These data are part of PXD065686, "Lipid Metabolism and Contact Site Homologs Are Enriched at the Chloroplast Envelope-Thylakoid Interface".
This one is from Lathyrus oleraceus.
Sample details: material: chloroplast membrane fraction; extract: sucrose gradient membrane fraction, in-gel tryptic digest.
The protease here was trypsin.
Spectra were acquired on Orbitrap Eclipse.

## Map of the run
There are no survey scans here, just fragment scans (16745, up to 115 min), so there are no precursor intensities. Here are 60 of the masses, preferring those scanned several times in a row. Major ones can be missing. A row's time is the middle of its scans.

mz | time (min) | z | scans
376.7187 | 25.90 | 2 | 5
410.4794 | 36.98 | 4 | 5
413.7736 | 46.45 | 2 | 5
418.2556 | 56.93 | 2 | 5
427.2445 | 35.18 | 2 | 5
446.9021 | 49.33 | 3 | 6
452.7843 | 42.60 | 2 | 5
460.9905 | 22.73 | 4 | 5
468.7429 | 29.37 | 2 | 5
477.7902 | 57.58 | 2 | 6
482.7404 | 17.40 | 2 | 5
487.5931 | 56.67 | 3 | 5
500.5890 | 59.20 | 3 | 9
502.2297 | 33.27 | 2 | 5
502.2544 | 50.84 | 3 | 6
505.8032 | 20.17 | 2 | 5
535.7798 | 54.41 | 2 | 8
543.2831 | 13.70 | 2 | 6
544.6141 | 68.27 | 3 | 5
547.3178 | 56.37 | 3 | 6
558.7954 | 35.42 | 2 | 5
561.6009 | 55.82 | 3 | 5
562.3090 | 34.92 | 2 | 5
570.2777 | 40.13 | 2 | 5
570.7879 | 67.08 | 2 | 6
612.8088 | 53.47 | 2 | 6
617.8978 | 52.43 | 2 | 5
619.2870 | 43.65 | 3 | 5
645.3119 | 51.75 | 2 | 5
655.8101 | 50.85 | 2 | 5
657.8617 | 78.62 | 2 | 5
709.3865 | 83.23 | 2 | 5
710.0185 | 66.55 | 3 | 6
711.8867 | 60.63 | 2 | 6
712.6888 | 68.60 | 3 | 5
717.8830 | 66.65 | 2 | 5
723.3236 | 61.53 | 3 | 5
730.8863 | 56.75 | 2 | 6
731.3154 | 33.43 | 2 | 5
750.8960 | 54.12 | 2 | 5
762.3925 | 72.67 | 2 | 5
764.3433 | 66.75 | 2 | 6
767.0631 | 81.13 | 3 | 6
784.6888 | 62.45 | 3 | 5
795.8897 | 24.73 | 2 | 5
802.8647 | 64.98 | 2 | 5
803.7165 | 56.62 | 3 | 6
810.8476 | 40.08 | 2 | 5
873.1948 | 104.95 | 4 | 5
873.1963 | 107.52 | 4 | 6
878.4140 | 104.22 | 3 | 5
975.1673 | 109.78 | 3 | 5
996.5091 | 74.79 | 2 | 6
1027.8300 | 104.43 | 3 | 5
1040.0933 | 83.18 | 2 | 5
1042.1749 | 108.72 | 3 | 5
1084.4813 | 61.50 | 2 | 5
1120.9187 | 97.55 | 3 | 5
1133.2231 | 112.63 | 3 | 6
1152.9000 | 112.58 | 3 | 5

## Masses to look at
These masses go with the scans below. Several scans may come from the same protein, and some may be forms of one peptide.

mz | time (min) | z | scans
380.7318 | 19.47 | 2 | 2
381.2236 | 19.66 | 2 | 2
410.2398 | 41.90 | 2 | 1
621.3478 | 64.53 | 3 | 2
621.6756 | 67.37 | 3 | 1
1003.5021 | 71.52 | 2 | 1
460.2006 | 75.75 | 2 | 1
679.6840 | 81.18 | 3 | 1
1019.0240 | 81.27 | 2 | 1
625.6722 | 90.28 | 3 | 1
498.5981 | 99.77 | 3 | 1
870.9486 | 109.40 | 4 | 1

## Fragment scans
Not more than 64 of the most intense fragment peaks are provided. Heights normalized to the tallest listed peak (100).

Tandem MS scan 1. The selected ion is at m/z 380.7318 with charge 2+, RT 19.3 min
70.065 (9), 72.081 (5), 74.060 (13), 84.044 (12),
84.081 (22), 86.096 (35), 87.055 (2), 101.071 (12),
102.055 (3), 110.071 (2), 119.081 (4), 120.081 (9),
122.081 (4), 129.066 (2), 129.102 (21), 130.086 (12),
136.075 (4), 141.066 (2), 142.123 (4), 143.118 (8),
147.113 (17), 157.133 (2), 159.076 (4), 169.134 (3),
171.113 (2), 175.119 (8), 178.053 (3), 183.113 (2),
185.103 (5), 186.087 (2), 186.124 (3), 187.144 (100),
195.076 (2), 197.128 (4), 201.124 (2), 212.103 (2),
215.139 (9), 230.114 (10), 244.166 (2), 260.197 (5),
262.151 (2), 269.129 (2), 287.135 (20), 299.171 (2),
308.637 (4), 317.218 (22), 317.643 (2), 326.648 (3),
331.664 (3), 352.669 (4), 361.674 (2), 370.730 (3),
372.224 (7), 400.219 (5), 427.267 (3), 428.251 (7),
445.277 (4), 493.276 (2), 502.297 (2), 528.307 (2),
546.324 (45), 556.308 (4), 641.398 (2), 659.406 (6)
ID: TLTQGLK
Estimated confidence: very strong, 99%
Also possible: -
Protein: Cytochrome b6-f complex iron-sulfur subunit, chloroplastic (petC, P26291)
Peaks accounted for: 147.113 y1, 260.197 y2, 317.218 y3, 445.277 y4, 546.324 y5, 659.406 y6, 215.139 b2, 129.102 y1-H2O, 130.086 y1-NH3, 427.267 y4-H2O, 428.251 y4-NH3, 641.398 y6-H2O, 197.128 b2-H2O, 74.060 a1, 187.144 a2, 143.118 int GL-CO, 171.113 int GL, 186.087 int QG, 212.103 int TQ-H2O, 230.114 int TQ, 287.135 int TQG, 299.171 int QGL, 400.219 int LTQG, 84.044 imm(Q-NH3), 84.081 imm(K-NH3), 86.096 imm(L/I), 101.071 imm(Q)

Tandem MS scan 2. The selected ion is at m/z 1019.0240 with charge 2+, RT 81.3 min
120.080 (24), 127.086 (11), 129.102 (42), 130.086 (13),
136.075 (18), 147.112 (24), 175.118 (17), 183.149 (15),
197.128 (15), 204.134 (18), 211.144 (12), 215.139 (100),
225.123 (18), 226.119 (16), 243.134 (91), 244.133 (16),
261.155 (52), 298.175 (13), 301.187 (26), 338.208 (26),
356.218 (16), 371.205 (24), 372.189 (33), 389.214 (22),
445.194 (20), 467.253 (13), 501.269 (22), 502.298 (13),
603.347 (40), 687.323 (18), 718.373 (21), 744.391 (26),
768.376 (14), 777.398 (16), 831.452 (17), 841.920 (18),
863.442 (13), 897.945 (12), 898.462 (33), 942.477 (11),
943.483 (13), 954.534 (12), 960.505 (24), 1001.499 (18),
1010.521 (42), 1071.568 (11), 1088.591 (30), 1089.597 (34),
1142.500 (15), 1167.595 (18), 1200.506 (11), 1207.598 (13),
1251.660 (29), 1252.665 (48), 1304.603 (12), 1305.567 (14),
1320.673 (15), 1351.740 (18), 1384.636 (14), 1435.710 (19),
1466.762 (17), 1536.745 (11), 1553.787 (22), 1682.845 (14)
ID: EILESDVYKELDTIQNK
Estimated confidence: very strong, 99%
Also possible: -
Protein: Methyltransferase domain-containing protein (KIW84_073689, A0A9D4VQQ2)
Peaks accounted for: 147.112 y1, 261.155 y2, 389.214 y3, 502.298 y4, 603.347 y5, 718.373 y6, 831.452 y7, 960.505 y8, 1088.591 y9, 1251.660 y10, 243.134 b2, 356.218 b3, 687.323 b6, 768.376 b13 2+, 129.102 y1-H2O, 130.086 y1-NH3, 244.133 y2-NH3, 371.205 y3-H2O, 372.189 y3-NH3, 943.483 y8-NH3, 1071.568 y9-NH3, 225.123 b2-H2O, 338.208 b3-H2O, 467.253 b4-H2O, 215.139 a2, 445.194 int LESD, 136.075 imm(Y), 1089.597 y9 isotope

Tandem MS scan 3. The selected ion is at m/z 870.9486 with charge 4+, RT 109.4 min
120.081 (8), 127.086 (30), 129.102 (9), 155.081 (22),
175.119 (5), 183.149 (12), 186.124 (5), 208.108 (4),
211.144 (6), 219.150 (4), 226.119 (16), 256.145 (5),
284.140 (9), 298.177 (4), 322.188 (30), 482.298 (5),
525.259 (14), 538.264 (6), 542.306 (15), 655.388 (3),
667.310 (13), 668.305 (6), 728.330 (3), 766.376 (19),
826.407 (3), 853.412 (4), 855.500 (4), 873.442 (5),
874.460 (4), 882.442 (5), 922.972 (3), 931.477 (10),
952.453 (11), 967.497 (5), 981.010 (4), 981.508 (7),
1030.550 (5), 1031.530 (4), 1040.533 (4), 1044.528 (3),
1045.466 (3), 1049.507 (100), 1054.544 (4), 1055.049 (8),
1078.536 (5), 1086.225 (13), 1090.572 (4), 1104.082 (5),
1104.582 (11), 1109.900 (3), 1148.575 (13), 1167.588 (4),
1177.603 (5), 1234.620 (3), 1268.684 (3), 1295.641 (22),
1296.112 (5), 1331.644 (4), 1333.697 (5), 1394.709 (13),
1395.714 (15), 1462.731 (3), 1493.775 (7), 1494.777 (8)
ID: GPAPLSLALAHC(cam)DVGVEDGKVVFVPWVETDFR
Estimated confidence: strong, 90%
Also possible: -
Protein: Cytochrome b6-f complex iron-sulfur subunit, chloroplastic (petC, P26291)
Peaks accounted for: 175.119 y1, 322.188 y2, 538.264 y4, 667.310 y5, 766.376 y6, 952.453 y7, 1049.507 y8, 525.259 y8 2+, 1148.575 y9, 1295.641 y10, 1394.709 y11, 1493.775 y12, 155.081 b2, 226.119 b3, 1031.530 y18-NH3 2+, 208.108 b3-H2O, 127.086 a2, 183.149 int PL-CO, 186.124 int GK, 211.144 int PL, 256.145 int PW-CO, 284.140 int PW, 298.177 int PLS, 482.298 int PLSLA, 728.330 int PWVETD, 120.081 imm(F), 1395.714 y11 isotope, 1494.777 y12 isotope

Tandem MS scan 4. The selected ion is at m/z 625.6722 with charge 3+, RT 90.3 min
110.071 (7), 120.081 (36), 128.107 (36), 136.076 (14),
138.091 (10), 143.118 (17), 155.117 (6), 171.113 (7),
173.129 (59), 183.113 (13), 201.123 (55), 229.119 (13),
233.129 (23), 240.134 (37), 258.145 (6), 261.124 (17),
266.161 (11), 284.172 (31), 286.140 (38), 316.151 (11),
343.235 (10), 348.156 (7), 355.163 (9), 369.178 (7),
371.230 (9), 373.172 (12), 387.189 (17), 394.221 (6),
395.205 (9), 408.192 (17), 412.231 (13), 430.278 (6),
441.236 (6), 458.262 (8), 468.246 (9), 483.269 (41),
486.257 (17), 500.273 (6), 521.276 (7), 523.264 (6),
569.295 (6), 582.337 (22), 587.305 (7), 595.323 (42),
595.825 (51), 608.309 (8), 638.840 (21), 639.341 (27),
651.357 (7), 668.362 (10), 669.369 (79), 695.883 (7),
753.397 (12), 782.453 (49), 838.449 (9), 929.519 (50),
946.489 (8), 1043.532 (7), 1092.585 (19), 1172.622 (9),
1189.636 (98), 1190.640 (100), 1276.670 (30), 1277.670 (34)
ID: VTGLDLSPYFLSVAQHK
Estimated confidence: very strong, 99%
Also possible: -
Protein: Methyltransferase domain-containing protein (KIW84_073689, A0A9D4VQQ2)
Peaks accounted for: 284.172 y2, 412.231 y3, 483.269 y4, 582.337 y5, 669.369 y6, 782.453 y7, 929.519 y8, 1092.585 y9, 1189.636 y10, 595.323 y10 2+, 1276.670 y11, 638.840 y11 2+, 201.123 b2, 258.145 b3, 371.230 b4, 486.257 b5, 946.489 b9, 266.161 y2-H2O, 394.221 y3-H2O, 395.205 y3-NH3, 651.357 y6-H2O, 183.113 b2-H2O, 240.134 b3-H2O, 468.246 b5-H2O, 668.362 b7-H2O, 173.129 a2, 343.235 a4, 458.262 a5, 143.118 int GL-CO, 171.113 int GL, 229.119 int LD, 233.129 int PY-CO, 261.124 int PY, 286.140 int GLD, 316.151 int DLS, 348.156 int SPY, 387.189 int TGLD, 408.192 int PYF, 521.276 int PYFL, 608.309 int PYFLS, 110.071 imm(H), 120.081 imm(F), 136.076 imm(Y), 595.825 y10 2+ isotope, 639.341 y11 2+ isotope, 1190.640 y10 isotope, 1277.670 y11 isotope

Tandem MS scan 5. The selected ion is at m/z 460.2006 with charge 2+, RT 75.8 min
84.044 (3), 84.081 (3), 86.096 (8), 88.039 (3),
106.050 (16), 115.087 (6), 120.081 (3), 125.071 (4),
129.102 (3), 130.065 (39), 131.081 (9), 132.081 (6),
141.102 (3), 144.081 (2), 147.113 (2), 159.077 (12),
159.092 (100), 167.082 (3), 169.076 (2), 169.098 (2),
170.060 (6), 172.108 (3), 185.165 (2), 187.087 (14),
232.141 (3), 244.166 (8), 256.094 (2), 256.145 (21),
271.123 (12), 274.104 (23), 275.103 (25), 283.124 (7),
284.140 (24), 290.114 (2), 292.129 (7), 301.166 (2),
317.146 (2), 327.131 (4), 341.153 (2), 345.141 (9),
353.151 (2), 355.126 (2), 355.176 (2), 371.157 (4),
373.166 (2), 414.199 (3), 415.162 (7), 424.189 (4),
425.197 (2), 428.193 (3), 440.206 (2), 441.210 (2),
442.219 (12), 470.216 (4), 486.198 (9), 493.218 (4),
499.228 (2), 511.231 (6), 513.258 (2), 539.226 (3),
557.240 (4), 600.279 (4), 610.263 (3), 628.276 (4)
ID: TGDAPWWS
Estimated confidence: very strong, 98%
Also possible: -
Protein: Cytochrome b6-f complex iron-sulfur subunit, chloroplastic (petC, P26291)
Peaks accounted for: 106.050 y1, 292.129 y2, 159.077 b2, 274.104 b3, 345.141 b4, 628.276 b6, 88.039 y1-H2O, 256.094 b3-H2O, 327.131 b4-H2O, 610.263 b6-H2O, 131.081 a2, 317.146 a4, 600.279 a6, 355.176 int APW, 470.216 int PWW, 159.092 imm(W)

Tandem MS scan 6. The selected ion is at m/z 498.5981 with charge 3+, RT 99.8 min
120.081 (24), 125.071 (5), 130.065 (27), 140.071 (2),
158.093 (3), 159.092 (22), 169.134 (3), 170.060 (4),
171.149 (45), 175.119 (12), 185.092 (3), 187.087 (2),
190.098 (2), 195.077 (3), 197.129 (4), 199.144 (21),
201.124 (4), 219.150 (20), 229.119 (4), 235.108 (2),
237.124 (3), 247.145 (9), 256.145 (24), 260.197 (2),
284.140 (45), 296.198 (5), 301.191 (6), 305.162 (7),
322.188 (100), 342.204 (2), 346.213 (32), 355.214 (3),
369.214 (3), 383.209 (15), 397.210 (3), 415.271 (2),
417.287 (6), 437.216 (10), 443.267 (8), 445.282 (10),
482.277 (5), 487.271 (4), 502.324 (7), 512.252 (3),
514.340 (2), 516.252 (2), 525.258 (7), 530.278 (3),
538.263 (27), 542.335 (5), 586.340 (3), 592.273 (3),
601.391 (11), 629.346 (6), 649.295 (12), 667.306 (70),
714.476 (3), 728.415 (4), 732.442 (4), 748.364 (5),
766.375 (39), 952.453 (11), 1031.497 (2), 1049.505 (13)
Relative to scan 3, the neutral mass is about 1986.99 Da lighter. Shared peaks include that scan's y1, y2, y4, y5, y6, y7, y8 and y8 2+.
ID: VVFVPWVETDFR
Estimated confidence: very strong, 99%
Also possible: -
Protein: Cytochrome b6-f complex iron-sulfur subunit, chloroplastic (petC, P26291)
Peaks accounted for: 175.119 y1, 322.188 y2, 437.216 y3, 538.263 y4, 667.306 y5, 766.375 y6, 952.453 y7, 1049.505 y8, 525.258 y8 2+, 199.144 b2, 346.213 b3, 445.282 b4, 542.335 b5, 728.415 b6, 158.093 y1-NH3, 305.162 y2-NH3, 649.295 y5-H2O, 748.364 y6-H2O, 1031.497 y8-H2O, 516.252 y8-H2O 2+, 171.149 a2, 417.287 a4, 514.340 a5, 169.134 int VP-CO, 197.129 int VP, 201.124 int VE-CO, 219.150 int VF-CO, 229.119 int VE, 247.145 int VF, 256.145 int PW-CO, 284.140 int PW, 383.209 int VPW, 443.267 int VFVP, 482.277 int VPWV, 512.252 int PWVE, 530.278 int FVPW, 120.081 imm(F), 159.092 imm(W)

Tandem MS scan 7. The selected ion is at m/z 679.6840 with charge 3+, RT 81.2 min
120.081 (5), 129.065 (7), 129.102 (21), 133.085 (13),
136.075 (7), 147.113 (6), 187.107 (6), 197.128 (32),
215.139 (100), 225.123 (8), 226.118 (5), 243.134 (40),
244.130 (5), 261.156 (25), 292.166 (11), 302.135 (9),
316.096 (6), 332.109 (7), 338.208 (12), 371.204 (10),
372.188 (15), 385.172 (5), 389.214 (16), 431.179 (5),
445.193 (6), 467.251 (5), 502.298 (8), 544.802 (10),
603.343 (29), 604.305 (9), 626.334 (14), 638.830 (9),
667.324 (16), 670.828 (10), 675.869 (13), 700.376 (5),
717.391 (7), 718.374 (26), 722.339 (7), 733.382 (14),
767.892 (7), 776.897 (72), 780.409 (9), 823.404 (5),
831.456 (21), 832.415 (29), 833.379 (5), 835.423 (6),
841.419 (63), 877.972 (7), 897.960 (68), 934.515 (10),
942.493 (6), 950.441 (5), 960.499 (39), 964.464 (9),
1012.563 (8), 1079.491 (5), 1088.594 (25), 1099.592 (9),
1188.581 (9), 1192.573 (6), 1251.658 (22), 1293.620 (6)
The same neutral mass as scan 2, at another charge and at about the same time. The peaks in common include scan 2's y3, y4, y5, y6, y7, y8, y9 and y10.
ID: EILESDVYKELDTIQNK
Estimated confidence: very strong, 99%
Also possible: -
Protein: Methyltransferase domain-containing protein (KIW84_073689, A0A9D4VQQ2)
Peaks accounted for: 147.113 y1, 261.156 y2, 389.214 y3, 502.298 y4, 603.343 y5, 718.374 y6, 831.456 y7, 960.499 y8, 1088.594 y9, 544.802 y9 2+, 1251.658 y10, 626.334 y10 2+, 675.869 y11 2+, 733.382 y12 2+, 776.897 y13 2+, 841.419 y14 2+, 897.960 y15 2+, 243.134 b2, 129.102 y1-H2O, 244.130 y2-NH3, 371.204 y3-H2O, 372.188 y3-NH3, 942.493 y8-H2O, 767.892 y13-H2O 2+, 832.415 y14-H2O 2+, 225.123 b2-H2O, 338.208 b3-H2O, 467.251 b4-H2O, 1188.581 b10-H2O, 215.139 a2, 292.166 int YK, 302.135 int SDV, 332.109 int ESD, 431.179 int ESDV, 445.193 int LESD, 136.075 imm(Y)

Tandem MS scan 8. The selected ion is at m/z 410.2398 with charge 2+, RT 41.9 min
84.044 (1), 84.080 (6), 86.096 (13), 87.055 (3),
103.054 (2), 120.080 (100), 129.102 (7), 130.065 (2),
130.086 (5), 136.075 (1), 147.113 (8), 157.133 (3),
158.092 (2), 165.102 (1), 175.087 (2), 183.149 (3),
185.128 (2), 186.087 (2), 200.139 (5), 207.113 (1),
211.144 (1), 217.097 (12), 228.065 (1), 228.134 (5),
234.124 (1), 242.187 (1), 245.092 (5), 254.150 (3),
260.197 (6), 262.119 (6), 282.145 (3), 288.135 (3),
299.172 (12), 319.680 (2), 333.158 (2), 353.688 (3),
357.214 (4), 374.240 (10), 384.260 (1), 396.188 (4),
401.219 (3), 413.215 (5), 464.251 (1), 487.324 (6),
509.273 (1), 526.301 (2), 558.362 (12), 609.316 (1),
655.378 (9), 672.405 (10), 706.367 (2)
ID: FNALNIK
Estimated confidence: very strong, 99%
Also possible: -
Protein: Ribosomal 40S subunit protein S13 (KIW84_053920, A0A9D4WRP5)
Peaks accounted for: 147.113 y1, 260.197 y2, 374.240 y3, 487.324 y4, 558.362 y5, 672.405 y6, 262.119 b2, 333.158 b3, 129.102 y1-H2O, 130.086 y1-NH3, 242.187 y2-H2O, 357.214 y3-NH3, 655.378 y6-NH3, 245.092 b2-NH3, 234.124 a2, 157.133 int AL-CO, 158.092 int NA-CO, 185.128 int AL, 186.087 int NA, 200.139 int LN-CO, 228.134 int LN, 299.172 int NAL, 413.215 int NALN, 84.080 imm(K-NH3), 86.096 imm(L/I), 87.055 imm(N), 120.080 imm(F)

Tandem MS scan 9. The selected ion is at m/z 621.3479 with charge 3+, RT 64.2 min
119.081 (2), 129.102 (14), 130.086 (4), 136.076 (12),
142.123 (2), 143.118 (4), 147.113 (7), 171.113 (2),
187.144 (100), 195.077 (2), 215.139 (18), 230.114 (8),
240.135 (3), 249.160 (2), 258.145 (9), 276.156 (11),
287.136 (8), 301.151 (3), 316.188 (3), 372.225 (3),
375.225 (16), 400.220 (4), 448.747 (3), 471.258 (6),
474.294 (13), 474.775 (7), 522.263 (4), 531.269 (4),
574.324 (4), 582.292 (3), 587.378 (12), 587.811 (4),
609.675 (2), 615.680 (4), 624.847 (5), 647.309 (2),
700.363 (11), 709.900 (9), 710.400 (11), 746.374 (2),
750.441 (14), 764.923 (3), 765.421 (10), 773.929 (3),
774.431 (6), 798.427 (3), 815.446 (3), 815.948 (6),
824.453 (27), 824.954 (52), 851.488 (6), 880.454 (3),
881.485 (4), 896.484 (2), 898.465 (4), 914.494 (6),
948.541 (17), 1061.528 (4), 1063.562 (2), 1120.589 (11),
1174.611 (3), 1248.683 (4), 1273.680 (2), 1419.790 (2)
ID: TLTQGLKGDPTYLVVEK
Estimated confidence: very strong, 99%
Also possible: -
Protein: Cytochrome b6-f complex iron-sulfur subunit, chloroplastic (petC, P26291)
Peaks accounted for: 147.113 y1, 276.156 y2, 375.225 y3, 474.294 y4, 587.378 y5, 750.441 y6, 851.488 y7, 948.541 y8, 474.775 y8 2+, 1063.562 y9, 1120.589 y10, 1248.683 y11, 624.847 y11 2+, 709.900 y13 2+, 773.929 y14 2+, 824.453 y15 2+, 215.139 b2, 316.188 b3, 914.494 b9, 129.102 y1-H2O, 130.086 y1-NH3, 258.145 y2-H2O, 764.923 y14-H2O 2+, 765.421 y14-NH3 2+, 815.446 y15-H2O 2+, 896.484 b9-H2O, 448.747 b9-H2O 2+, 187.144 a2, 143.118 int GL-CO, 171.113 int GL, 230.114 int TQ, 287.136 int TQG, 301.151 int KGD, 400.220 int LTQG, 574.324 int PTYLV, 136.076 imm(Y), 710.400 y13 2+ isotope, 774.431 y14 2+ isotope, 815.948 y15-H2O 2+ isotope, 824.954 y15 2+ isotope

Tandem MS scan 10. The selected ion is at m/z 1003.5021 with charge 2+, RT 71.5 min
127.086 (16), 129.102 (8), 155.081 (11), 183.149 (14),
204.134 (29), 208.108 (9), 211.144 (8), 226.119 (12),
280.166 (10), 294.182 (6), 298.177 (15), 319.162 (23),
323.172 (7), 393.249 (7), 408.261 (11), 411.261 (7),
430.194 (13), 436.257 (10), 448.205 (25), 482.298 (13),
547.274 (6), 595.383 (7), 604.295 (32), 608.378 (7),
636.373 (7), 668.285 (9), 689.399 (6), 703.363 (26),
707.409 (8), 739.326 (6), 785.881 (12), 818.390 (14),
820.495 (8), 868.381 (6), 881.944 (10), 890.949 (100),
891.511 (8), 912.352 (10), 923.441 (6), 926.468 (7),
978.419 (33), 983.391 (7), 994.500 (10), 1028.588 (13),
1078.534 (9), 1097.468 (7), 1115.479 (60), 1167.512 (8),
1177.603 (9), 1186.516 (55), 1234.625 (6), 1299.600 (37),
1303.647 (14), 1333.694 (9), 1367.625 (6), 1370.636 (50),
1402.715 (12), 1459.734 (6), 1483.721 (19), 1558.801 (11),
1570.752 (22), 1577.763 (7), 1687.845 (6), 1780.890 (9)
ID: GPAPLSLALAHC(cam)DVGVEDGK
Estimated confidence: very strong, 99%
Also possible: -
Protein: Cytochrome b6-f complex iron-sulfur subunit, chloroplastic (petC, P26291)
Peaks accounted for: 204.134 y2, 319.162 y3, 448.205 y4, 547.274 y5, 604.295 y6, 703.363 y7, 818.390 y8, 978.419 y9, 1115.479 y10, 1186.516 y11, 1299.600 y12, 1370.636 y13, 1483.721 y14, 1570.752 y15, 785.881 y15 2+, 1780.890 y17, 890.949 y17 2+, 926.468 y18 2+, 155.081 b2, 226.119 b3, 323.172 b4, 436.257 b5, 636.373 b7, 707.409 b8, 820.495 b9, 1028.588 b11, 1303.647 b13, 1402.715 b14, 1459.734 b15, 1558.801 b16, 1687.845 b17, 129.102 y1-H2O, 430.194 y4-H2O, 1097.468 y10-H2O, 881.944 y17-H2O 2+, 208.108 b3-H2O, 689.399 b8-H2O, 127.086 a2, 408.261 a5, 608.378 a7, 994.500 precursor-H2O 2+, 183.149 int PL-CO, 211.144 int PL, 280.166 int PLS-H2O, 298.177 int PLS, 411.261 int PLSL, 482.298 int PLSLA, 595.383 int PLSLAL

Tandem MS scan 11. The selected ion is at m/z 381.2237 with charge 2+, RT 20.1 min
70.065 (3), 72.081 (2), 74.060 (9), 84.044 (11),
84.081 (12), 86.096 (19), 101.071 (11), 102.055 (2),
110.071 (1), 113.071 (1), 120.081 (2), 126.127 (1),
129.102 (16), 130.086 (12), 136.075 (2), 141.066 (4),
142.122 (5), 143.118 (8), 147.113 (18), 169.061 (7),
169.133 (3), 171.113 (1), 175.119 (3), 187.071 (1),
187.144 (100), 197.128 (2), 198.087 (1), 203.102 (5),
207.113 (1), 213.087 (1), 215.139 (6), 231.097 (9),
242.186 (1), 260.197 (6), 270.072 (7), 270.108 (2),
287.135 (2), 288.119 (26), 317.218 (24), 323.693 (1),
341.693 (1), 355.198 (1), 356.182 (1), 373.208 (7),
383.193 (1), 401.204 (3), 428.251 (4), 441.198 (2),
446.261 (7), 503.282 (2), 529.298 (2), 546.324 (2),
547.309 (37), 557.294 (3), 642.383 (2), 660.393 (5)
Compared with scan 1, the neutral mass is about 0.98 Da heavier. Recurring here: that scan's b2, y1, y2 and y3. Shifted by that mass: that scan's y4 to 446.261, y5 to 547.309, y6 to 660.393.
ID: TLTQ(deam)GLK
Estimated confidence: very strong, 99%
Also possible: -
Protein: Cytochrome b6-f complex iron-sulfur subunit, chloroplastic (petC, P26291)
Peaks accounted for: 147.113 y1, 260.197 y2, 317.218 y3, 446.261 y4, 547.309 y5, 660.393 y6, 215.139 b2, 129.102 y1-H2O, 130.086 y1-NH3, 242.186 y2-H2O, 428.251 y4-H2O, 529.298 y5-H2O, 642.383 y6-H2O, 197.128 b2-H2O, 74.060 a1, 187.144 a2, 143.118 int GL-CO, 171.113 int GL, 187.071 int Q(deam)G, 203.102 int TQ(deam)-CO, 213.087 int TQ(deam)-H2O, 231.097 int TQ(deam), 270.108 int TQ(deam)G-H2O, 288.119 int TQ(deam)G, 401.204 int LTQ(deam)G, 84.081 imm(K-NH3), 86.096 imm(L/I)

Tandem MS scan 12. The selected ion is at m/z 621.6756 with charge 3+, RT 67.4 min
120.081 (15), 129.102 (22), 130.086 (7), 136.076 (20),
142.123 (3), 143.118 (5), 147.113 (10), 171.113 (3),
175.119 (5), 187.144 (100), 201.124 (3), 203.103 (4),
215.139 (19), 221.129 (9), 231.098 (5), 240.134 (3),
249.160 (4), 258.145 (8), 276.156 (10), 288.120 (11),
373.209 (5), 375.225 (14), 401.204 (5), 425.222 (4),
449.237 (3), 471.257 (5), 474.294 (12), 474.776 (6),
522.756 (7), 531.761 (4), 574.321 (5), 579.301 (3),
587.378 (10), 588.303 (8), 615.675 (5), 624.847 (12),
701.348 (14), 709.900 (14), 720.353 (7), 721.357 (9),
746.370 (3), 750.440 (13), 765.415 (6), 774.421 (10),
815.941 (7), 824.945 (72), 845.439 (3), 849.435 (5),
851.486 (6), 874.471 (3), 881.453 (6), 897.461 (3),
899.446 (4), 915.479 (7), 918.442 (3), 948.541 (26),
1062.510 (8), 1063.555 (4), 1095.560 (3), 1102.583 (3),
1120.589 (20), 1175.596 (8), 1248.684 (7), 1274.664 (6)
Against scan 9, the neutral mass is about 0.98 Da heavier. Shared peaks include that scan's y6, y7, y8, y8 2+, y10, y11, y11 2+ and y13 2+. Shifted by that mass, divided by the ion's charge: scan 9's b9 to 915.479, y14 2+ to 774.421, y15 2+ to 824.945.
ID: TLTQ(deam)GLKGDPTYLVVEK
Estimated confidence: very strong, 99%
Also possible: -
Protein: Cytochrome b6-f complex iron-sulfur subunit, chloroplastic (petC, P26291)
Peaks accounted for: 147.113 y1, 276.156 y2, 375.225 y3, 474.294 y4, 587.378 y5, 750.440 y6, 851.486 y7, 948.541 y8, 474.776 y8 2+, 1120.589 y10, 1248.684 y11, 624.847 y11 2+, 709.900 y13 2+, 774.421 y14 2+, 824.945 y15 2+, 215.139 b2, 915.479 b9, 129.102 y1-H2O, 130.086 y1-NH3, 258.145 y2-H2O, 1102.583 y10-H2O, 765.415 y14-H2O 2+, 815.941 y15-H2O 2+, 897.461 b9-H2O, 449.237 b9-H2O 2+, 1095.560 b11-H2O, 187.144 a2, 615.675 precursor-H2O 3+, 143.118 int GL-CO, 171.113 int GL, 203.103 int TQ(deam)-CO, 231.098 int TQ(deam), 288.120 int TQ(deam)G, 401.204 int LTQ(deam)G, 574.321 int PTYLV, 136.076 imm(Y)

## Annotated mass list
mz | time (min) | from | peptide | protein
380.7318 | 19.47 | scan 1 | TLTQGLK | petC
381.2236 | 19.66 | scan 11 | TLTQ(deam)GLK | petC
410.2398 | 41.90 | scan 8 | FNALNIK | Ribosomal 40S subunit protein S13 (A0A9D4WRP5)
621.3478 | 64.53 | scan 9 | TLTQGLKGDPTYLVVEK | petC
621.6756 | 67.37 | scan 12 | TLTQ(deam)GLKGDPTYLVVEK | petC
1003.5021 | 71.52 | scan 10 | GPAPLSLALAHC(cam)DVGVEDGK | petC
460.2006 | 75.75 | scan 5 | TGDAPWWS | petC
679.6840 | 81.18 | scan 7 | EILESDVYKELDTIQNK | Methyltransferase domain-containing protein (A0A9D4VQQ2)
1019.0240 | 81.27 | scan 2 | EILESDVYKELDTIQNK | Methyltransferase domain-containing protein (A0A9D4VQQ2)
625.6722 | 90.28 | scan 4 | VTGLDLSPYFLSVAQHK | Methyltransferase domain-containing protein (A0A9D4VQQ2)
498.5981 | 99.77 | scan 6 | VVFVPWVETDFR | petC
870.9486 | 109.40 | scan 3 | GPAPLSLALAHC(cam)DVGVEDGKVVFVPWVETDFR | petC

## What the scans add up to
- Scans 1, 3, 5, 6, 9, 10, 11 and 12: 6 peptides of Cytochrome b6-f complex iron-sulfur subunit, chloroplastic (petC, P26291). These scans cover residues 128-144 and 191-230 of its 230 residues.
- Scans 2, 4 and 7: 2 peptides of Methyltransferase domain-containing protein (KIW84_073689, A0A9D4VQQ2). These scans cover residues 109-125 and 225-241 of its 371 residues.